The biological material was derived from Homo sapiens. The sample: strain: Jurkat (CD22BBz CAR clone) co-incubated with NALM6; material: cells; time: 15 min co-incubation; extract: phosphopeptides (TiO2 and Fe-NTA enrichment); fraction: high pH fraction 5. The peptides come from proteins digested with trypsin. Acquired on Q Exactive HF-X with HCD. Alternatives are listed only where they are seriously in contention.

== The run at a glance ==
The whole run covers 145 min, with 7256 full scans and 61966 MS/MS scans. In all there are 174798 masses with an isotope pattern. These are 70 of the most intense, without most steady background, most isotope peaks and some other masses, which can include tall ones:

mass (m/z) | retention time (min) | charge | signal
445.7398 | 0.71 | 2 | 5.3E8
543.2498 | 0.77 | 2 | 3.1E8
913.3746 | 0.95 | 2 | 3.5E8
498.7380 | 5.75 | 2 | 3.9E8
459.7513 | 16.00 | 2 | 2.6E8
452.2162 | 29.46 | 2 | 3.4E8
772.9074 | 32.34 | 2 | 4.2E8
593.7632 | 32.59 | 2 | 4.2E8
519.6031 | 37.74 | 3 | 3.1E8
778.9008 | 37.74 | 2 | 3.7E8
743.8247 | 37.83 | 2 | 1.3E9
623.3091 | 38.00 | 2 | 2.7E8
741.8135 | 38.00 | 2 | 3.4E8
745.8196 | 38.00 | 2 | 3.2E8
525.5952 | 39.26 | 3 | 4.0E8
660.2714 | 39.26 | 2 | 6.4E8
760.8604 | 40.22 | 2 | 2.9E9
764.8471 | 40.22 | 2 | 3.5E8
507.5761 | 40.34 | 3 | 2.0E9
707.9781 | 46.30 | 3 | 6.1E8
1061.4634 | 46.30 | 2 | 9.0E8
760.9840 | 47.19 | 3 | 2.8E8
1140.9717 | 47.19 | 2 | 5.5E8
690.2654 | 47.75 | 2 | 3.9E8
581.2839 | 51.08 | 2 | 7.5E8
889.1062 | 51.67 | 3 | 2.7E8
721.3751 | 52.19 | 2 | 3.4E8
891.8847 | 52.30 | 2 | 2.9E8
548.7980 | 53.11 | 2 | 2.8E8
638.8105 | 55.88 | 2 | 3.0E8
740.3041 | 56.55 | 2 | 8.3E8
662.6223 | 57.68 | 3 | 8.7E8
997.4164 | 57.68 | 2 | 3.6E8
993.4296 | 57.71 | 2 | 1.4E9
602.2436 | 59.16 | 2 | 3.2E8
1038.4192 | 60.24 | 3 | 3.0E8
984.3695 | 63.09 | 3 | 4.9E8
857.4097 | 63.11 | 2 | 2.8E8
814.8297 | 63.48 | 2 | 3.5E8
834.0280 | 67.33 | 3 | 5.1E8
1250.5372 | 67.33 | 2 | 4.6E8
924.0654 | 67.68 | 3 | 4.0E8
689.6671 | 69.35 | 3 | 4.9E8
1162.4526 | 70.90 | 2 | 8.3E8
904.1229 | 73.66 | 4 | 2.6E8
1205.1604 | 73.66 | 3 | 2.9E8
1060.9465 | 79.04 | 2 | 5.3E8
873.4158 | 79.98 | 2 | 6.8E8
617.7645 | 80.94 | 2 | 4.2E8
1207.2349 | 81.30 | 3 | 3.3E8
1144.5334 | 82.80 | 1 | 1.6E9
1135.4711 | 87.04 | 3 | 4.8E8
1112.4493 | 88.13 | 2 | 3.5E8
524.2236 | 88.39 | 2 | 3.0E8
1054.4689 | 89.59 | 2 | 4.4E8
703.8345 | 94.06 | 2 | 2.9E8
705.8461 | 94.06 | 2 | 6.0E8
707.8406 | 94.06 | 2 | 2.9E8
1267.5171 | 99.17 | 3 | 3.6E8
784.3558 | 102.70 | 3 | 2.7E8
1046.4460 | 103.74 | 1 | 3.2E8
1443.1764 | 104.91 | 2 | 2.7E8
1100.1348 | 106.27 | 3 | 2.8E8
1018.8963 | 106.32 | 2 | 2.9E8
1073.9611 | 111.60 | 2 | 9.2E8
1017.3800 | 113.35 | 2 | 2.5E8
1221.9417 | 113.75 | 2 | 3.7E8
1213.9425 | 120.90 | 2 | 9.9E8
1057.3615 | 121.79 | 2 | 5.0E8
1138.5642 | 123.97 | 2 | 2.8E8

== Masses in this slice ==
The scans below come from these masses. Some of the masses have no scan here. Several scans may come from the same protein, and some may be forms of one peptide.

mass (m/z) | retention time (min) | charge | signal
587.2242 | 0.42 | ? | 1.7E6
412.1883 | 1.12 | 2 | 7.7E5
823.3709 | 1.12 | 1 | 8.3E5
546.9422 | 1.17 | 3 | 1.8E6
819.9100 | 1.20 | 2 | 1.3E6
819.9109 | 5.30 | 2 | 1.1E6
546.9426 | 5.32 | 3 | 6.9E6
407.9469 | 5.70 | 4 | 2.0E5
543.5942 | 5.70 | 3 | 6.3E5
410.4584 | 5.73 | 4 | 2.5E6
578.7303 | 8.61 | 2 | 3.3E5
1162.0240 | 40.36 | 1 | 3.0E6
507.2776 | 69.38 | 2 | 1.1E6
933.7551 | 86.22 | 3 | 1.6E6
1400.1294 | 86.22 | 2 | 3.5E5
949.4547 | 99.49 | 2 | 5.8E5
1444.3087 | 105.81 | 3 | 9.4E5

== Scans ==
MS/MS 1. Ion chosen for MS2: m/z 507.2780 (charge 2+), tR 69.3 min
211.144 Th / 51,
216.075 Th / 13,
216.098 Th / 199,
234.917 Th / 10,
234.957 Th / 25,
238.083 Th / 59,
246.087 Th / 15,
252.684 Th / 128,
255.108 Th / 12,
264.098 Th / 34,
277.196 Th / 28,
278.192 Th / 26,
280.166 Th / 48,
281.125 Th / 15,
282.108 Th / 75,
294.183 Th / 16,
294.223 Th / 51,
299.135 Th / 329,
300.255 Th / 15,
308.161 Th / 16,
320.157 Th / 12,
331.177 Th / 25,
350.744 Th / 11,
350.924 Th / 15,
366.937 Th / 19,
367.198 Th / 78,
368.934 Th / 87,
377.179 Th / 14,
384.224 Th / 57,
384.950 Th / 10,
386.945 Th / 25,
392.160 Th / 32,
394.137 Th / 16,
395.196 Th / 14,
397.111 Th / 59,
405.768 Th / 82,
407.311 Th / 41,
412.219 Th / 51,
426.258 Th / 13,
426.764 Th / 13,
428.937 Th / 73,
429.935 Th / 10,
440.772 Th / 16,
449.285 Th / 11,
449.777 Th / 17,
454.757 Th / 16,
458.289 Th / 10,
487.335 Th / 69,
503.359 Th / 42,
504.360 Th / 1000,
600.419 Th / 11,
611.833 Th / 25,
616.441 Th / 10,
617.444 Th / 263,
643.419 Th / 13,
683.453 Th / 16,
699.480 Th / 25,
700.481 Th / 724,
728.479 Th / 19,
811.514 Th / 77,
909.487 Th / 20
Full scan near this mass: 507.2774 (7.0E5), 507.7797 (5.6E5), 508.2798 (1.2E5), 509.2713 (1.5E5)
Ion assignments: 294.223 y2 +IR[Label:13C(6)], 407.311 y3 +I, 504.360 y4 +P, 252.684 y4^2+, 617.444 y5 +L, 216.098 b2 +SQ, 397.111 b3 +T[Phospho], 277.196 y2-NH3, 487.335 y4-NH3, 600.419 y5-NH3, 700.481 y6-H3PO4, 350.744 y6-H3PO4^2+, 909.487 y7-NH3, 454.757 y7-H2O^2+, 299.135 b3-H3PO4, 412.219 b4-H3PO4, 458.289 parent-H3PO4^2+, 211.144 int. LP, 392.160 int. T[Phospho]LP
Match: SQT[Phospho]LPIIR[Label:13C(6)], 0.99
Protein: Dedicator of cytokinesis protein 10 (DOCK10, Q96BY6)

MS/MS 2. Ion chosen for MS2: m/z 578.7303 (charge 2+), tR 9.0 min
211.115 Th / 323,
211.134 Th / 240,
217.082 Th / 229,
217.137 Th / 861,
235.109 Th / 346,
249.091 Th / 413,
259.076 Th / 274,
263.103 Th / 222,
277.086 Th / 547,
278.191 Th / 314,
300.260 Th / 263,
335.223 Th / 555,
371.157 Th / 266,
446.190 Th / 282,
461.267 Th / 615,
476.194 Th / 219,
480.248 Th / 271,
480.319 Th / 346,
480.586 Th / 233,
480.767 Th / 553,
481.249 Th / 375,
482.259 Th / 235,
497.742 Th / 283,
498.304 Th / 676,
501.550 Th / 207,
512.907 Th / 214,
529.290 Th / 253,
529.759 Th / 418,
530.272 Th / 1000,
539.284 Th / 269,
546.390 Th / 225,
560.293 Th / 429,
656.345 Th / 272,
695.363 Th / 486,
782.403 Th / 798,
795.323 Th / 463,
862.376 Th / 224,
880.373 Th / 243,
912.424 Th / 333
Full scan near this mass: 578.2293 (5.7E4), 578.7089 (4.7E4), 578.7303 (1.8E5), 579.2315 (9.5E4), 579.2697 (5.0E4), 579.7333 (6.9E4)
Ion assignments: 335.223 y3 +PSK[Label:2H(4)], 880.373 y8, 277.086 b2 +M[Oxidation]E, 461.267 y5-H3PO4, 695.363 y7-H3PO4, 782.403 y8-H3PO4, 862.376 y8-H2O, 259.076 b2-H2O, 249.091 a2
Match: M[Oxidation]ESSFGS[Phospho]PSK[Label:2H(4)], 0.35
Protein: Activating transcription factor 7-interacting protein 1 (ATF7IP, Q6VMQ6), if the peptide is right

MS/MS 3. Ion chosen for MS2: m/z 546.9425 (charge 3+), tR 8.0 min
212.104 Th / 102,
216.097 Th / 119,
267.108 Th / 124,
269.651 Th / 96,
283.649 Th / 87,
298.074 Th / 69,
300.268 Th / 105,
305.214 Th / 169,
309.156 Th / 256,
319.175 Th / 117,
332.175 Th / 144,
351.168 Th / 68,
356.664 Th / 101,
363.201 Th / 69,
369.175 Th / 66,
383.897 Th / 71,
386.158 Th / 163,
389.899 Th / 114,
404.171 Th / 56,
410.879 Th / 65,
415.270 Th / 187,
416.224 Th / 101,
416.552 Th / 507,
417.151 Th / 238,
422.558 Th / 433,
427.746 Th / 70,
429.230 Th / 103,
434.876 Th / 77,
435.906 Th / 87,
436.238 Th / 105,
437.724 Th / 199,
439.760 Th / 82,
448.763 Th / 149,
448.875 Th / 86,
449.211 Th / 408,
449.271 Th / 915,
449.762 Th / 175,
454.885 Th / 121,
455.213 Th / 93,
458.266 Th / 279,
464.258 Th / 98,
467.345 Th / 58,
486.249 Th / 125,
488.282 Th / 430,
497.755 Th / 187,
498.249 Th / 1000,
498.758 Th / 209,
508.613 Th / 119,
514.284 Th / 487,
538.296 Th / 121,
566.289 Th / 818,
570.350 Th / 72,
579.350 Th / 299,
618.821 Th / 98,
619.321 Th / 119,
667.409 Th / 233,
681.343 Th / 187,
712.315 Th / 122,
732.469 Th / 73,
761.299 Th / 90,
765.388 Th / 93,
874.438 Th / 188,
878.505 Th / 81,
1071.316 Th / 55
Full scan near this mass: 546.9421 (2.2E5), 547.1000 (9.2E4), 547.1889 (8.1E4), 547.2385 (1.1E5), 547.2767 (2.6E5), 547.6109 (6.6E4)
Ion assignments: 305.214 y3 +PGK[Label:2H(4)], 765.388 y7, 429.230 b3 +R[Label:13C(6)]HE, 566.289 b4 +H, 283.649 b4^2+, 332.175 b5^2+ +P, 874.438 b7 +PN, 437.724 b7^2+, 486.249 b8^2+ +P, 570.350 y6-H3PO4, 667.409 y7-H3PO4, 878.505 y9-H3PO4, 439.760 y9-H3PO4^2+, 488.282 y10-H3PO4^2+, 618.821 b11-H3PO4^2+, 538.296 a4, 514.284 parent-H3PO4^3+, 309.156 int. PPN, 386.158 int. HEH-H2O, 404.171 int. HEH, 619.321 b11-H3PO4^2+ iso1
Match: R[Label:13C(6)]HEHPPNPPVS[Phospho]PGK[Label:2H(4)], 0.80
Protein: Activating transcription factor 7-interacting protein 1 (ATF7IP, Q6VMQ6), if the peptide is right

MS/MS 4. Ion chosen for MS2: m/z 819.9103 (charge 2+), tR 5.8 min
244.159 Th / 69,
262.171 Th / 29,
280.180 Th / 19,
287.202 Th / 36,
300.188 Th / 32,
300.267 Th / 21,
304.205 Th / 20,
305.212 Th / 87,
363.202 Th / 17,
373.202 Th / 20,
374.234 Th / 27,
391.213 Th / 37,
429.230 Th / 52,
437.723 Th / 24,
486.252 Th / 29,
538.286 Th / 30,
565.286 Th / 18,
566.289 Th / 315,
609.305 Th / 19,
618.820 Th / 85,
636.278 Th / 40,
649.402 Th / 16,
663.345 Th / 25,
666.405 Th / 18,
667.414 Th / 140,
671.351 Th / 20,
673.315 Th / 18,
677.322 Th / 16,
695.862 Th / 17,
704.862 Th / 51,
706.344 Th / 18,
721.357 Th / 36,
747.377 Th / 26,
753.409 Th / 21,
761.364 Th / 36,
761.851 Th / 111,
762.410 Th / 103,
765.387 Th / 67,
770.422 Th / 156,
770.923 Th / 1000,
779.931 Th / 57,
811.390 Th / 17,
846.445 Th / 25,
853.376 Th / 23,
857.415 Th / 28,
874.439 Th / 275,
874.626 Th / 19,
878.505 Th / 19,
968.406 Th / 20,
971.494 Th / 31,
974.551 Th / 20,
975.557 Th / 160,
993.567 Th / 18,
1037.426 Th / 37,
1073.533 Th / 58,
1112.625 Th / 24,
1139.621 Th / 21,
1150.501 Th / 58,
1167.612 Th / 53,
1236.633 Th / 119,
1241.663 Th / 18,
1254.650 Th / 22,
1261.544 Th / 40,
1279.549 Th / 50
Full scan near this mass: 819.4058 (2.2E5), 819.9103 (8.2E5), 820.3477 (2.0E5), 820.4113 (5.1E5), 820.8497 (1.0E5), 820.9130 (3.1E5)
Ion assignments: 305.212 y3 +PGK[Label:2H(4)], 765.387 y7, 1073.533 y10 +PPN, 300.188 b2 +R[Label:13C(6)]H, 429.230 b3 +E, 566.289 b4 +H, 663.345 b5 +P, 874.439 b7 +PN, 437.723 b7^2+, 971.494 b8 +P, 486.252 b8^2+, 1167.612 b10 +PV, 287.202 y3-H2O, 374.234 y4-H3PO4, 667.414 y7-H3PO4, 747.377 y7-H2O, 878.505 y9-H3PO4, 975.557 y10-H3PO4, 1112.625 y11-H3PO4, 1241.663 y12-H3PO4, 857.415 b7-NH3, 1236.633 b11-H3PO4, 618.820 b11-H3PO4^2+, 695.862 b13-H3PO4^2+, 846.445 a7, 1139.621 a10, 770.923 parent-H3PO4^2+
Match: R[Label:13C(6)]HEHPPNPPVS[Phospho]PGK[Label:2H(4)], 0.99
Protein: Activating transcription factor 7-interacting protein 1 (ATF7IP, Q6VMQ6)

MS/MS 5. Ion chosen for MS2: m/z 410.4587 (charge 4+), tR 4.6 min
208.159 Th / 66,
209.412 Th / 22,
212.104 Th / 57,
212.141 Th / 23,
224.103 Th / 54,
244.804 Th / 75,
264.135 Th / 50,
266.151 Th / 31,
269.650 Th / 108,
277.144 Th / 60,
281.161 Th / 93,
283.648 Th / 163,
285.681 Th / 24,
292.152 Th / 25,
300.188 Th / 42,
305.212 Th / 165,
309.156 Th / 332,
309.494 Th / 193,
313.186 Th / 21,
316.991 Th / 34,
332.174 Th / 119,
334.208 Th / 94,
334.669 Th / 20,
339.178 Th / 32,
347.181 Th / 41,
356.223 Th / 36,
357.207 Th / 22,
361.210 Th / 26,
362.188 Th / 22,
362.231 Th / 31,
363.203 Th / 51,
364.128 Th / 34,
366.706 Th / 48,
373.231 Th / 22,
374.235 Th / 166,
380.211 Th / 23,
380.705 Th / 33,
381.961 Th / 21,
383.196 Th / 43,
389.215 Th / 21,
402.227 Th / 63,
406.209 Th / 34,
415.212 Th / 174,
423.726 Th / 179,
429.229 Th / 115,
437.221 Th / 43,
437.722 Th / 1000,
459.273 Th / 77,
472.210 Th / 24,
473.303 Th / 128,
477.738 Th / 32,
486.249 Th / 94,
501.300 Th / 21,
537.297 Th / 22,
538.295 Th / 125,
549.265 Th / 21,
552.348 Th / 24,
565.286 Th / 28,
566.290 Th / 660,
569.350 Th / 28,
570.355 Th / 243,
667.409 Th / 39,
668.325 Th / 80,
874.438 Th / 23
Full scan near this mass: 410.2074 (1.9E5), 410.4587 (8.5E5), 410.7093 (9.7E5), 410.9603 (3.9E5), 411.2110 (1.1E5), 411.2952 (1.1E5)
The same neutral mass as scan 4, in a different charge state. The peaks in common include scan 4's b2, b3, b4, b7, b7^2+, b8^2+ and y3.
Ion assignments: 208.159 y2 +GK[Label:2H(4)], 305.212 y3 +P, 472.210 y4 +S[Phospho], 668.325 y6 +PV, 334.669 y6^2+, 383.196 y7^2+ +P, 300.188 b2 +R[Label:13C(6)]H, 429.229 b3 +E, 566.290 b4 +H, 283.648 b4^2+, 332.174 b5^2+ +P, 380.705 b6^2+ +P, 874.438 b7 +N, 437.722 b7^2+, 292.152 b7^3+, 486.249 b8^2+ +P, 374.235 y4-H3PO4, 473.303 y5-H3PO4, 570.355 y6-H3PO4, 285.681 y6-H3PO4^2+, 667.409 y7-H3PO4, 334.208 y7-H3PO4^2+, 549.265 b4-NH3, 477.738 b8-NH3^2+, 538.295 a4, 212.104 int. PN, 309.156 int. PPN, 364.128 int. PVS[Phospho], 406.209 int. PPNP
Match: R[Label:13C(6)]HEHPPNPPVS[Phospho]PGK[Label:2H(4)], 0.99
Protein: Activating transcription factor 7-interacting protein 1 (ATF7IP, Q6VMQ6)

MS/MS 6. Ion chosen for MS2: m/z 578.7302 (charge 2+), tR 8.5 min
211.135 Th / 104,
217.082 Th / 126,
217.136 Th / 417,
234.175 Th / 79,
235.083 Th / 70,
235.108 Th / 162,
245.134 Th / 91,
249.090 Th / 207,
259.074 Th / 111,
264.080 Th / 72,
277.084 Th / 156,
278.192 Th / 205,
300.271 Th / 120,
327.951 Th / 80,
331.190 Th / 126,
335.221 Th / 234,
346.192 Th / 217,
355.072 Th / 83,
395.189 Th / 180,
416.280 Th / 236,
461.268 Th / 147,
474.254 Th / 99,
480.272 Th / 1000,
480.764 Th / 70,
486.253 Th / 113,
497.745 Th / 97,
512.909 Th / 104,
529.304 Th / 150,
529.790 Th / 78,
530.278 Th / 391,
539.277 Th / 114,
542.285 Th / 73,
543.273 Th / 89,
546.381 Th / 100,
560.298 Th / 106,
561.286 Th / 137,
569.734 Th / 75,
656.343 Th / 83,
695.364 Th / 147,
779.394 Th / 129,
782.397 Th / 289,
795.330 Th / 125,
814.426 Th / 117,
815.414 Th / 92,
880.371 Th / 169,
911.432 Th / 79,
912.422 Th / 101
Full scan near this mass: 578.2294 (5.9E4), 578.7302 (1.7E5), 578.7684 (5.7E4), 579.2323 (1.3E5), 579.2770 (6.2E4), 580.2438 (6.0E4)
Ion assignments: 335.221 y3 +PSK[Label:2H(4)], 880.371 y8, 277.084 b2 +M[Oxidation]E, 461.268 y5-H3PO4, 695.364 y7-H3PO4, 782.397 y8-H3PO4, 911.432 y9-H3PO4, 259.074 b2-H2O, 249.090 a2, 569.734 parent-H2O^2+
Match: M[Oxidation]ESSFGS[Phospho]PSK[Label:2H(4)], 0.55
Protein: Activating transcription factor 7-interacting protein 1 (ATF7IP, Q6VMQ6), if the peptide is right

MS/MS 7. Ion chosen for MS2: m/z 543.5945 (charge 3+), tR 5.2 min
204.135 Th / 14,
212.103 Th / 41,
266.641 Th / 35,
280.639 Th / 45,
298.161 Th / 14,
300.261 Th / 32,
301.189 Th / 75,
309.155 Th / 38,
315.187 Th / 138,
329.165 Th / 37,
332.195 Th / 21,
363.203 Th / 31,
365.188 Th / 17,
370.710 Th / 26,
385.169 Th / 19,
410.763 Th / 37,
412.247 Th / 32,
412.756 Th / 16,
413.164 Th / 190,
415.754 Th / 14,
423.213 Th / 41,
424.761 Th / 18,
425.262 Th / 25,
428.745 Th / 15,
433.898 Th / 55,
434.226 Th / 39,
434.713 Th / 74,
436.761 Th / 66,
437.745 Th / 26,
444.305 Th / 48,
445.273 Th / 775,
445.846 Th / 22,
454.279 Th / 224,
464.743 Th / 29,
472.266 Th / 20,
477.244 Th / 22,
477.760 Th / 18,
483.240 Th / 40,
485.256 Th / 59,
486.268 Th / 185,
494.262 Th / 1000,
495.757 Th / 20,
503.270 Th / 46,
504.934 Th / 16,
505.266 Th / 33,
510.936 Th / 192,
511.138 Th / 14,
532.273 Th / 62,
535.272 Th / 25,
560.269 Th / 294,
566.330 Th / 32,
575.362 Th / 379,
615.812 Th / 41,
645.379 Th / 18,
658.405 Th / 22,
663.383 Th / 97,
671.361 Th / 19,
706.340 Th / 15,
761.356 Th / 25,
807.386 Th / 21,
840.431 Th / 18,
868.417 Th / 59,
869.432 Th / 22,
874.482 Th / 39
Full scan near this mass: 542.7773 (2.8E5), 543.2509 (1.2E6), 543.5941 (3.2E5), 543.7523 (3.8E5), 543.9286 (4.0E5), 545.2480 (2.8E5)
Ion assignments: 204.135 y2 +GK, 301.189 y3 +P, 761.356 y7, 423.213 b3 +RHE, 560.269 b4 +H, 280.639 b4^2+, 329.165 b5^2+ +P, 868.417 b7 +PN, 434.713 b7^2+, 483.240 b8^2+ +P, 566.330 y6-H3PO4, 663.383 y7-H3PO4, 332.195 y7-H3PO4^2+, 874.482 y9-H3PO4, 437.745 y9-H3PO4^2+, 486.268 y10-H3PO4^2+, 615.812 b11-H3PO4^2+, 532.273 a4, 510.936 parent-H3PO4^3+, 309.155 int. PPN
Match: RHEHPPNPPVS[Phospho]PGK, 0.99
Protein: Activating transcription factor 7-interacting protein 1 (ATF7IP, Q6VMQ6)

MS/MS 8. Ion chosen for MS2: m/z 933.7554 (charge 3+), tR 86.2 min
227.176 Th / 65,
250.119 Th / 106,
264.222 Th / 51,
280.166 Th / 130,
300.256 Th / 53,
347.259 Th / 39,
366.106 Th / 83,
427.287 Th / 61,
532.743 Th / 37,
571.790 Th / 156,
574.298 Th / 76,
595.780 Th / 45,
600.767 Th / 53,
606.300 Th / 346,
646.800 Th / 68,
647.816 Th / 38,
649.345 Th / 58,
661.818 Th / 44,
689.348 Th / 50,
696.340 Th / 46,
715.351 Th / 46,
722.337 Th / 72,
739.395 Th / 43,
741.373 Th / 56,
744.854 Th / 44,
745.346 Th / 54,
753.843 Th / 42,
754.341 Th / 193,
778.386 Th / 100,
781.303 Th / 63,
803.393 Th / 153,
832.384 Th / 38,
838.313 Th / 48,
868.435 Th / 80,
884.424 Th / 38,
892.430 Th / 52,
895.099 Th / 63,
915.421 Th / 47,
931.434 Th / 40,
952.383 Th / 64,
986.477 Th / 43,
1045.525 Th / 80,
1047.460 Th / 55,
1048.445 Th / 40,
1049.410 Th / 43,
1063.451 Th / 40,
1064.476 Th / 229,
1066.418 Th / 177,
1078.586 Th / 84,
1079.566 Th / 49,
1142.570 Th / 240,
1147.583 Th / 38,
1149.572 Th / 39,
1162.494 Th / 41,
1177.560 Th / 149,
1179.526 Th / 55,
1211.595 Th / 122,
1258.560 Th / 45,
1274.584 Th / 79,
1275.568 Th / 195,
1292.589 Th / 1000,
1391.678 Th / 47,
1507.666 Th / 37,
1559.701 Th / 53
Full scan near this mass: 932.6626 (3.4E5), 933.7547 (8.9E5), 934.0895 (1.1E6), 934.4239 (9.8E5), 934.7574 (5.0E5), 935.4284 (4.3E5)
Ion assignments: 264.222 y2 +IK[Label:2H(4)], 427.287 y3 +Y, 689.348 y5 +M[Oxidation]D, 803.393 y6 +N, 1045.525 y8 +LE, 1142.570 y9 +P, 571.790 y9^2+, 1507.666 y12 +PTS[Phospho], 754.341 y12^2+, 227.176 b2 +LL, 649.345 b6, 778.386 b7 +E, 892.430 b8 +N, 1064.476 b10 +GD, 532.743 b10^2+, 1177.560 b11 +L, 1292.589 b12 +D, 646.800 b12^2+, 739.395 y6-CH4SO, 868.435 y7-CH4SO, 1211.595 y10-H3PO4, 606.300 y10-H3PO4^2+, 722.337 y12-CH4SO^2+, 931.434 b9-H2O, 1047.460 b10-NH3, 1274.584 b12-H2O, 1275.568 b12-NH3, 1559.701 b15-H3PO4, 1149.572 a11, 366.106 int. PTS[Phospho]
Match: LLNGNHENGDLDPTS[Phospho]PLENM[Oxidation]DYIK[Label:2H(4)], 0.98
Protein: Activating transcription factor 7-interacting protein 1 (ATF7IP, Q6VMQ6)

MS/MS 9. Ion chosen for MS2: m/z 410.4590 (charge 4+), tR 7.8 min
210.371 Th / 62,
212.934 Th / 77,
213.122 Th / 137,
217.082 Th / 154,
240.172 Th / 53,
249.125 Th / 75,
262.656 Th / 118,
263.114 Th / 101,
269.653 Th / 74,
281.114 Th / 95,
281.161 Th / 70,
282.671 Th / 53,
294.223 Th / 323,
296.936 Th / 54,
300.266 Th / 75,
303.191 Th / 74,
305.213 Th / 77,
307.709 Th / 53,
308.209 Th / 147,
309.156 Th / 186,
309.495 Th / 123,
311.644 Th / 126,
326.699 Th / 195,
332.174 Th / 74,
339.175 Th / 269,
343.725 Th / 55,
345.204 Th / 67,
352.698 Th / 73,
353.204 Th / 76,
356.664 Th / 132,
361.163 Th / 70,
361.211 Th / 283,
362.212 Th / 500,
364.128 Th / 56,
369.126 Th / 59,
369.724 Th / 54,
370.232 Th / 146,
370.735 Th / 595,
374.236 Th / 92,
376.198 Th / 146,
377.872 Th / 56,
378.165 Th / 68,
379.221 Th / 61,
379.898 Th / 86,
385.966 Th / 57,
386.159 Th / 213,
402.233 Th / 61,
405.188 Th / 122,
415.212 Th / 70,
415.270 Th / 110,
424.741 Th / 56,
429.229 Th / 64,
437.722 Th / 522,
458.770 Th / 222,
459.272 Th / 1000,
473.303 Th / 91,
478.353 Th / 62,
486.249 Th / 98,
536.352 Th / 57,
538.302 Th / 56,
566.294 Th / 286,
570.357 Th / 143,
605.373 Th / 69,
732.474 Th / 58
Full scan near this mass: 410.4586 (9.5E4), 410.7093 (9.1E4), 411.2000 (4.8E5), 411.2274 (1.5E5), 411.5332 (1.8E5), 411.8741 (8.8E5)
The same neutral mass as scan 4, in a different charge state, but 2 min later. Recurring here: scan 4's b3, b4, b7^2+, b8^2+ and y3.
Ion assignments: 305.213 y3 +PGK[Label:2H(4)], 429.229 b3 +R[Label:13C(6)]HE, 566.294 b4 +H, 332.174 b5^2+ +P, 437.722 b7^2+ +PN, 486.249 b8^2+ +P, 374.236 y4-H3PO4, 473.303 y5-H3PO4, 570.357 y6-H3PO4, 385.966 parent-H3PO4^4+
Match: R[Label:13C(6)]HEHPPNPPVS[Phospho]PGK[Label:2H(4)], 0.99
Protein: Activating transcription factor 7-interacting protein 1 (ATF7IP, Q6VMQ6)

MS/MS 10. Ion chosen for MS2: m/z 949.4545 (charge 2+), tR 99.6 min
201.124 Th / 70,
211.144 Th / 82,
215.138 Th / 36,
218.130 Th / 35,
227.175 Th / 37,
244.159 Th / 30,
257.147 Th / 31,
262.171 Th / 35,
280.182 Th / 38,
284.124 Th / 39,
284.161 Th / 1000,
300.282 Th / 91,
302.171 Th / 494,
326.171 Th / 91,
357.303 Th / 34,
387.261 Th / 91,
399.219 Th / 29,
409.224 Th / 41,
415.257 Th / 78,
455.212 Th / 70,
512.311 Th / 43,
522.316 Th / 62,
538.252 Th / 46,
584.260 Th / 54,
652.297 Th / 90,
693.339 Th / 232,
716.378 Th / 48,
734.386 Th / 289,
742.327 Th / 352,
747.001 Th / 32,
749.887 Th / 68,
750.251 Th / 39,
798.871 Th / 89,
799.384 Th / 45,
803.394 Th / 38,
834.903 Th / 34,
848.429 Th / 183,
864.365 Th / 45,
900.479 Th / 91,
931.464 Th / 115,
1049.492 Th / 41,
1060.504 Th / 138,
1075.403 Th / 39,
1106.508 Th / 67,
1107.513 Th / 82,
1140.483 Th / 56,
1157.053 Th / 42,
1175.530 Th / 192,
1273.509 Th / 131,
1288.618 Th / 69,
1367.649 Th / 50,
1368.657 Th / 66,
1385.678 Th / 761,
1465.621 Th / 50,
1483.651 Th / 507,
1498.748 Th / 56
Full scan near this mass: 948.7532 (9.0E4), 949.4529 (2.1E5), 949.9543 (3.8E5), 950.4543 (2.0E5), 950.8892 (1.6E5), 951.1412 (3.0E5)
Ion assignments: 280.182 y2 +EK[Label:2H(4)], 409.224 y3 +E, 734.386 y6 +PDL, 848.429 y7 +N, 1273.509 y10 +DET[Phospho], 1483.651 y12 +PI, 742.327 y12^2+, 798.871 y13^2+ +L, 302.171 b3 +TSL, 415.257 b4 +L, 512.311 b5 +P, 262.171 y2-H2O, 716.378 y6-H2O, 931.464 y8-H3PO4, 1060.504 y9-H3PO4, 1140.483 y9-H2O, 1175.530 y10-H3PO4, 1288.618 y11-H3PO4, 1385.678 y12-H3PO4, 693.339 y12-H3PO4^2+, 1498.748 y13-H3PO4, 749.887 y13-H3PO4^2+, 284.161 b3-H2O, 387.261 a4, 201.124 int. SL, 211.144 int. LP, 227.175 int. LL, 326.171 int. PID, 455.212 int. PIDE, 584.260 int. PDLEE
Match: TSLLPIDET[Phospho]NPDLEEK[Label:2H(4)], 0.99
Protein: Activating transcription factor 7-interacting protein 1 (ATF7IP, Q6VMQ6)

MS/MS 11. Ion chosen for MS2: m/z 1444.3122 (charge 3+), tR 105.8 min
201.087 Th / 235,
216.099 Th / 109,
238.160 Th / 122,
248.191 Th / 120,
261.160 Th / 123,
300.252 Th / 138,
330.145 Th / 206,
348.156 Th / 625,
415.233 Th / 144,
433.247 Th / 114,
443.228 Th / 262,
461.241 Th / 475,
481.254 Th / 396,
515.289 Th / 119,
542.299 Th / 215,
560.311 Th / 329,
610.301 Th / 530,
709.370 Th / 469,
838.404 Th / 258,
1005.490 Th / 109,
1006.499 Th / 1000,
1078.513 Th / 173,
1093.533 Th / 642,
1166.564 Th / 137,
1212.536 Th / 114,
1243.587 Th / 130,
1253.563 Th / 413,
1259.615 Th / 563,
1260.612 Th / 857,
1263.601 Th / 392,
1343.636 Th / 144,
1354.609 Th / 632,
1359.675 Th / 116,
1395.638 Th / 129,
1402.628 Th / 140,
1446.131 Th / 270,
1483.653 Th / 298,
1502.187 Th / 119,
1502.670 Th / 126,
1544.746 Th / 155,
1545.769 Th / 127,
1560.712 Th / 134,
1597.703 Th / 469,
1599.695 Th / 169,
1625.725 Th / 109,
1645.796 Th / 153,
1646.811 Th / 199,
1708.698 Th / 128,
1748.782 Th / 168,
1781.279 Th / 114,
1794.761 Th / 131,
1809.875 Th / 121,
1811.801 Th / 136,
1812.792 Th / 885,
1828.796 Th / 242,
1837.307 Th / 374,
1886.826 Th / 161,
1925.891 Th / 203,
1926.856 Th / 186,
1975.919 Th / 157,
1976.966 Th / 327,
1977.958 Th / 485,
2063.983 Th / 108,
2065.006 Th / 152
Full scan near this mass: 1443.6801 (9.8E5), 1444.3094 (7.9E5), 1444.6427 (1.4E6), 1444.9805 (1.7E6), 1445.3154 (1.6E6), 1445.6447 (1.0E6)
Ion assignments: 481.254 y4, 610.301 y5 +E, 709.370 y6 +V, 838.404 y7 +E, 1006.499 y9 +PA, 1093.533 y10 +S, 1253.563 y11 +C[Carbamidomethyl], 1354.609 y12 +T, 1483.653 y13 +E, 1597.703 y14 +N, 1812.792 y16 +SQ, 1925.891 y17 +I, 1599.695 y28^2+, 201.087 b2 +EA, 348.156 b3 +F, 461.241 b4 +L, 560.311 b5 +V, 1811.801 b32^2+, 1794.761 y16-H2O, 1837.307 y33-H3PO4^2+, 1926.856 y34-H2O^2+, 330.145 b3-H2O, 443.228 b4-H2O, 542.299 b5-H2O, 1343.636 b12-H2O, 433.247 a4, 216.099 int. SQ, 261.160 int. FL
Match: EAFLVLSDEEDISGEK[Label:2H(4)]DES[Phospho]EVISQNETC[Carbamidomethyl]SPAEVESNEK[Label:2H(4)], 0.40; alternatively EAFLVLSDEEDIS[Phospho]GEK[Label:2H(4)]DESEVISQNETC[Carbamidomethyl]SPAEVESNEK[Label:2H(4)], 0.30; alternatively EAFLVLS[Phospho]DEEDISGEK[Label:2H(4)]DESEVISQNETC[Carbamidomethyl]SPAEVESNEK[Label:2H(4)], 0.20
Protein: Activating transcription factor 7-interacting protein 1 (ATF7IP, Q6VMQ6)

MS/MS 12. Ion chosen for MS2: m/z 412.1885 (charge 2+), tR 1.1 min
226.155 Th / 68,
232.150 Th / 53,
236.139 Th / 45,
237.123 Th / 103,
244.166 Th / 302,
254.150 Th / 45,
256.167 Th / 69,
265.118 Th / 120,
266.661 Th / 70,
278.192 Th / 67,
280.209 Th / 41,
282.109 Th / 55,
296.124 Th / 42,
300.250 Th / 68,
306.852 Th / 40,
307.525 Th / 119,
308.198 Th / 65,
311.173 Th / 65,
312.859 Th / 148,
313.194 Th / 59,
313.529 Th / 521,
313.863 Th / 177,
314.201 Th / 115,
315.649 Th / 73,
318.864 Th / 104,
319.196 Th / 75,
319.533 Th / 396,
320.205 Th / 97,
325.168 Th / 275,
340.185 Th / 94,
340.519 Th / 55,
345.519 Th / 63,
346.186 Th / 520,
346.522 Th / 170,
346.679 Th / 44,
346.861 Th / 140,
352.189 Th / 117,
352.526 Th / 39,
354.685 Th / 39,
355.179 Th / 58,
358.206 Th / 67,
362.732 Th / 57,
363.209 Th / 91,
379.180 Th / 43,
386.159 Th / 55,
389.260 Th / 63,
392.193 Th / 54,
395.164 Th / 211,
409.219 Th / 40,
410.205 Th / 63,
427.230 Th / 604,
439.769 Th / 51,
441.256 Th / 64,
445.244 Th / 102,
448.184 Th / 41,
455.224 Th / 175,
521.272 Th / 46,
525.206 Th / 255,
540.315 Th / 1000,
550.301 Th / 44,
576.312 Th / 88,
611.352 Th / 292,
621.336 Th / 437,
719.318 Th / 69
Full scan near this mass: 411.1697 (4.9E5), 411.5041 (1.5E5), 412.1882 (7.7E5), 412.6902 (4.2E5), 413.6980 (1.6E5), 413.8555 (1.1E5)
Ion assignments: 244.166 y2 +PK, 358.206 y3 +N, 525.206 y4 +S[Phospho], 226.155 y2-H2O, 427.230 y4-H3PO4, 540.315 y5-H3PO4, 611.352 y6-H3PO4
Match: NALS[Phospho]NPK, 0.99
Protein: Dedicator of cytokinesis protein 10 (DOCK10, Q96BY6)

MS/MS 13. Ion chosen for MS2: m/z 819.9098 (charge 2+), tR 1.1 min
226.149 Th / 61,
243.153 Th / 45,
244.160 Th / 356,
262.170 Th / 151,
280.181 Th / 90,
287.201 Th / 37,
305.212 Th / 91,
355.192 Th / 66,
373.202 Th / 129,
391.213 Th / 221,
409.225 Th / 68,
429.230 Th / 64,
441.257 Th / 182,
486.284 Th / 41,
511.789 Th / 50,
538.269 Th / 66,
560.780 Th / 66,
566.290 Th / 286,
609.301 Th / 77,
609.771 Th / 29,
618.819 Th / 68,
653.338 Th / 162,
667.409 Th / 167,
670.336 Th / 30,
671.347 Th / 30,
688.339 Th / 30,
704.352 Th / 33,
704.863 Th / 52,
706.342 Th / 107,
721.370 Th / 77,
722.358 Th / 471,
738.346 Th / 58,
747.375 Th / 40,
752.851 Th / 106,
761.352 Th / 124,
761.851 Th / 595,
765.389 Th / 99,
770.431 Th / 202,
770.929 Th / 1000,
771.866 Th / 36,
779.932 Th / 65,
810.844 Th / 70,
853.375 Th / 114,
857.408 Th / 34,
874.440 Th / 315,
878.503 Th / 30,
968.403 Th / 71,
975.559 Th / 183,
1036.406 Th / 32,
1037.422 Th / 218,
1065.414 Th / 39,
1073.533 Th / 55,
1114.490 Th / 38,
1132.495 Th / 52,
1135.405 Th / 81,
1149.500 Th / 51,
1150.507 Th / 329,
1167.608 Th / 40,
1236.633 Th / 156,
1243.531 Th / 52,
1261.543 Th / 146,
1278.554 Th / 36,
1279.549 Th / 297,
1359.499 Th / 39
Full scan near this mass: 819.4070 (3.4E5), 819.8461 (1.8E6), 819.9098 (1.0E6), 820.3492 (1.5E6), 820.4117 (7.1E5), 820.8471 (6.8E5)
The same neutral mass as scan 5, in a different charge state, but 3 min earlier. Recurring here: scan 5's b3, b4, b7 and y3.
Ion assignments: 305.212 y3 +PGK[Label:2H(4)], 765.389 y7, 1073.533 y10 +PPN, 429.230 b3 +R[Label:13C(6)]HE, 566.290 b4 +H, 874.440 b7 +PPN, 1167.608 b10 +PPV, 287.201 y3-H2O, 667.409 y7-H3PO4, 747.375 y7-H2O, 878.503 y9-H3PO4, 975.559 y10-H3PO4, 857.408 b7-NH3, 1236.633 b11-H3PO4, 618.819 b11-H3PO4^2+, 770.929 parent-H3PO4^2+
Match: R[Label:13C(6)]HEHPPNPPVS[Phospho]PGK[Label:2H(4)], 0.85
Protein: Activating transcription factor 7-interacting protein 1 (ATF7IP, Q6VMQ6)

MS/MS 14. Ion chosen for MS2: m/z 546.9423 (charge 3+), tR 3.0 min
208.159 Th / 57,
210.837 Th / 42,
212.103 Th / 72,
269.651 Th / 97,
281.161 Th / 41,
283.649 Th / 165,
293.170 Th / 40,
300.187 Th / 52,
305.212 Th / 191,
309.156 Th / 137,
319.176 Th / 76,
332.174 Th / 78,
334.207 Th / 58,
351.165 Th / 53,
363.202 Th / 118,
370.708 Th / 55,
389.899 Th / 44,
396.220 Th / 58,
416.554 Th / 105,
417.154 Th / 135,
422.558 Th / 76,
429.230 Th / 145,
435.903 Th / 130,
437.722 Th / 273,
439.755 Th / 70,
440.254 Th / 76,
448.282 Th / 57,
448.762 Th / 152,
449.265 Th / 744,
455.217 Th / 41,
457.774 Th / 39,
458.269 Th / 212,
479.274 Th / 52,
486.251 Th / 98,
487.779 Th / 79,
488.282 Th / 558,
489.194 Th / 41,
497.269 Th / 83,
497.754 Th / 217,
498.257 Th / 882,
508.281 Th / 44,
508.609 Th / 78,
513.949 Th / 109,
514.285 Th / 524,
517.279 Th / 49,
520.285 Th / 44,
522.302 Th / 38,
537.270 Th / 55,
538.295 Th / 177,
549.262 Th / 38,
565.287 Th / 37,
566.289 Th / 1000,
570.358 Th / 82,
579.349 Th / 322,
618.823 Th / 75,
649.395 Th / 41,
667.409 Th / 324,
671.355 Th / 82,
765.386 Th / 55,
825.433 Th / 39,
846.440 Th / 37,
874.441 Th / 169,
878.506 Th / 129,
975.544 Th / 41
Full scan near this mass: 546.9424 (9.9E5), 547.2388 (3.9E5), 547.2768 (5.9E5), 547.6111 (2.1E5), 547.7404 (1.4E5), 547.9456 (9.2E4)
The same neutral mass as scan 13, in a different charge state, but 2 min later. Shared peaks include scan 13's b3, b4, b7, y3 and y7.
Ion assignments: 208.159 y2 +GK[Label:2H(4)], 305.212 y3 +P, 765.386 y7, 537.270 y10^2+ +PPN, 300.187 b2 +R[Label:13C(6)]H, 429.230 b3 +E, 566.289 b4 +H, 283.649 b4^2+, 332.174 b5^2+ +P, 874.441 b7 +PN, 437.722 b7^2+, 486.251 b8^2+ +P, 570.358 y6-H3PO4, 667.409 y7-H3PO4, 334.207 y7-H3PO4^2+, 878.506 y9-H3PO4, 439.755 y9-H3PO4^2+, 488.282 y10-H3PO4^2+, 549.262 b4-NH3, 618.823 b11-H3PO4^2+, 538.295 a4, 846.440 a7, 514.285 parent-H3PO4^3+, 212.103 int. PN, 309.156 int. PPN, 440.254 y9-H3PO4^2+ iso1
Match: R[Label:13C(6)]HEHPPNPPVS[Phospho]PGK[Label:2H(4)], 0.99
Protein: Activating transcription factor 7-interacting protein 1 (ATF7IP, Q6VMQ6)

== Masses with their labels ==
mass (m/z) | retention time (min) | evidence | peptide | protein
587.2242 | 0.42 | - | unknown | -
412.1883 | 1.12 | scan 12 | NALS[Phospho]NPK | DOCK10
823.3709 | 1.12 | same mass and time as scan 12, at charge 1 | NALS[Phospho]NPK | DOCK10
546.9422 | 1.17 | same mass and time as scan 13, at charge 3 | R[Label:13C(6)]HEHPPNPPVS[Phospho]PGK[Label:2H(4)] | ATF7IP
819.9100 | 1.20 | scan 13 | R[Label:13C(6)]HEHPPNPPVS[Phospho]PGK[Label:2H(4)] | ATF7IP
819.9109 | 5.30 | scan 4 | R[Label:13C(6)]HEHPPNPPVS[Phospho]PGK[Label:2H(4)] | ATF7IP
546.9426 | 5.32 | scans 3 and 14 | R[Label:13C(6)]HEHPPNPPVS[Phospho]PGK[Label:2H(4)] | ATF7IP
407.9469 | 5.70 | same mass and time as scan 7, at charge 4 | RHEHPPNPPVS[Phospho]PGK | ATF7IP
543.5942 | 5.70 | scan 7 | RHEHPPNPPVS[Phospho]PGK | ATF7IP
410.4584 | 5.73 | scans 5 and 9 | R[Label:13C(6)]HEHPPNPPVS[Phospho]PGK[Label:2H(4)] | ATF7IP
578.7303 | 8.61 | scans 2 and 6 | M[Oxidation]ESSFGS[Phospho]PSK[Label:2H(4)] (uncertain) | ATF7IP, if the peptide is right
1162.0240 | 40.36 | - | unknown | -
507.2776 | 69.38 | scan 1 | SQT[Phospho]LPIIR[Label:13C(6)] | DOCK10
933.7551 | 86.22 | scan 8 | LLNGNHENGDLDPTS[Phospho]PLENM[Oxidation]DYIK[Label:2H(4)] | ATF7IP
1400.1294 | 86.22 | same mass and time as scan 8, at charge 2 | LLNGNHENGDLDPTS[Phospho]PLENM[Oxidation]DYIK[Label:2H(4)] | ATF7IP
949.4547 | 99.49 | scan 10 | TSLLPIDET[Phospho]NPDLEEK[Label:2H(4)] | ATF7IP
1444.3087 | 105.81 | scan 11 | EAFLVLSDEEDISGEK[Label:2H(4)]DES[Phospho]EVISQNETC[Carbamidomethyl]SPAEVESNEK[Label:2H(4)] (site uncertain) | ATF7IP

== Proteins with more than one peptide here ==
- Scans 1 and 12: 2 peptides of Dedicator of cytokinesis protein 10 (DOCK10, Q96BY6). These scans cover residues 1438-1445 and 1448-1454 of its 2186 residues.
- Scans 4, 5, 7, 8, 9, 10, 11, 13 and 14: 4 peptides of Activating transcription factor 7-interacting protein 1 (ATF7IP, Q6VMQ6). These scans cover residues 43-66, 455-470, 490-527 and 663-676 of its 1270 residues. Scans 2, 3 and 6 may belong here too.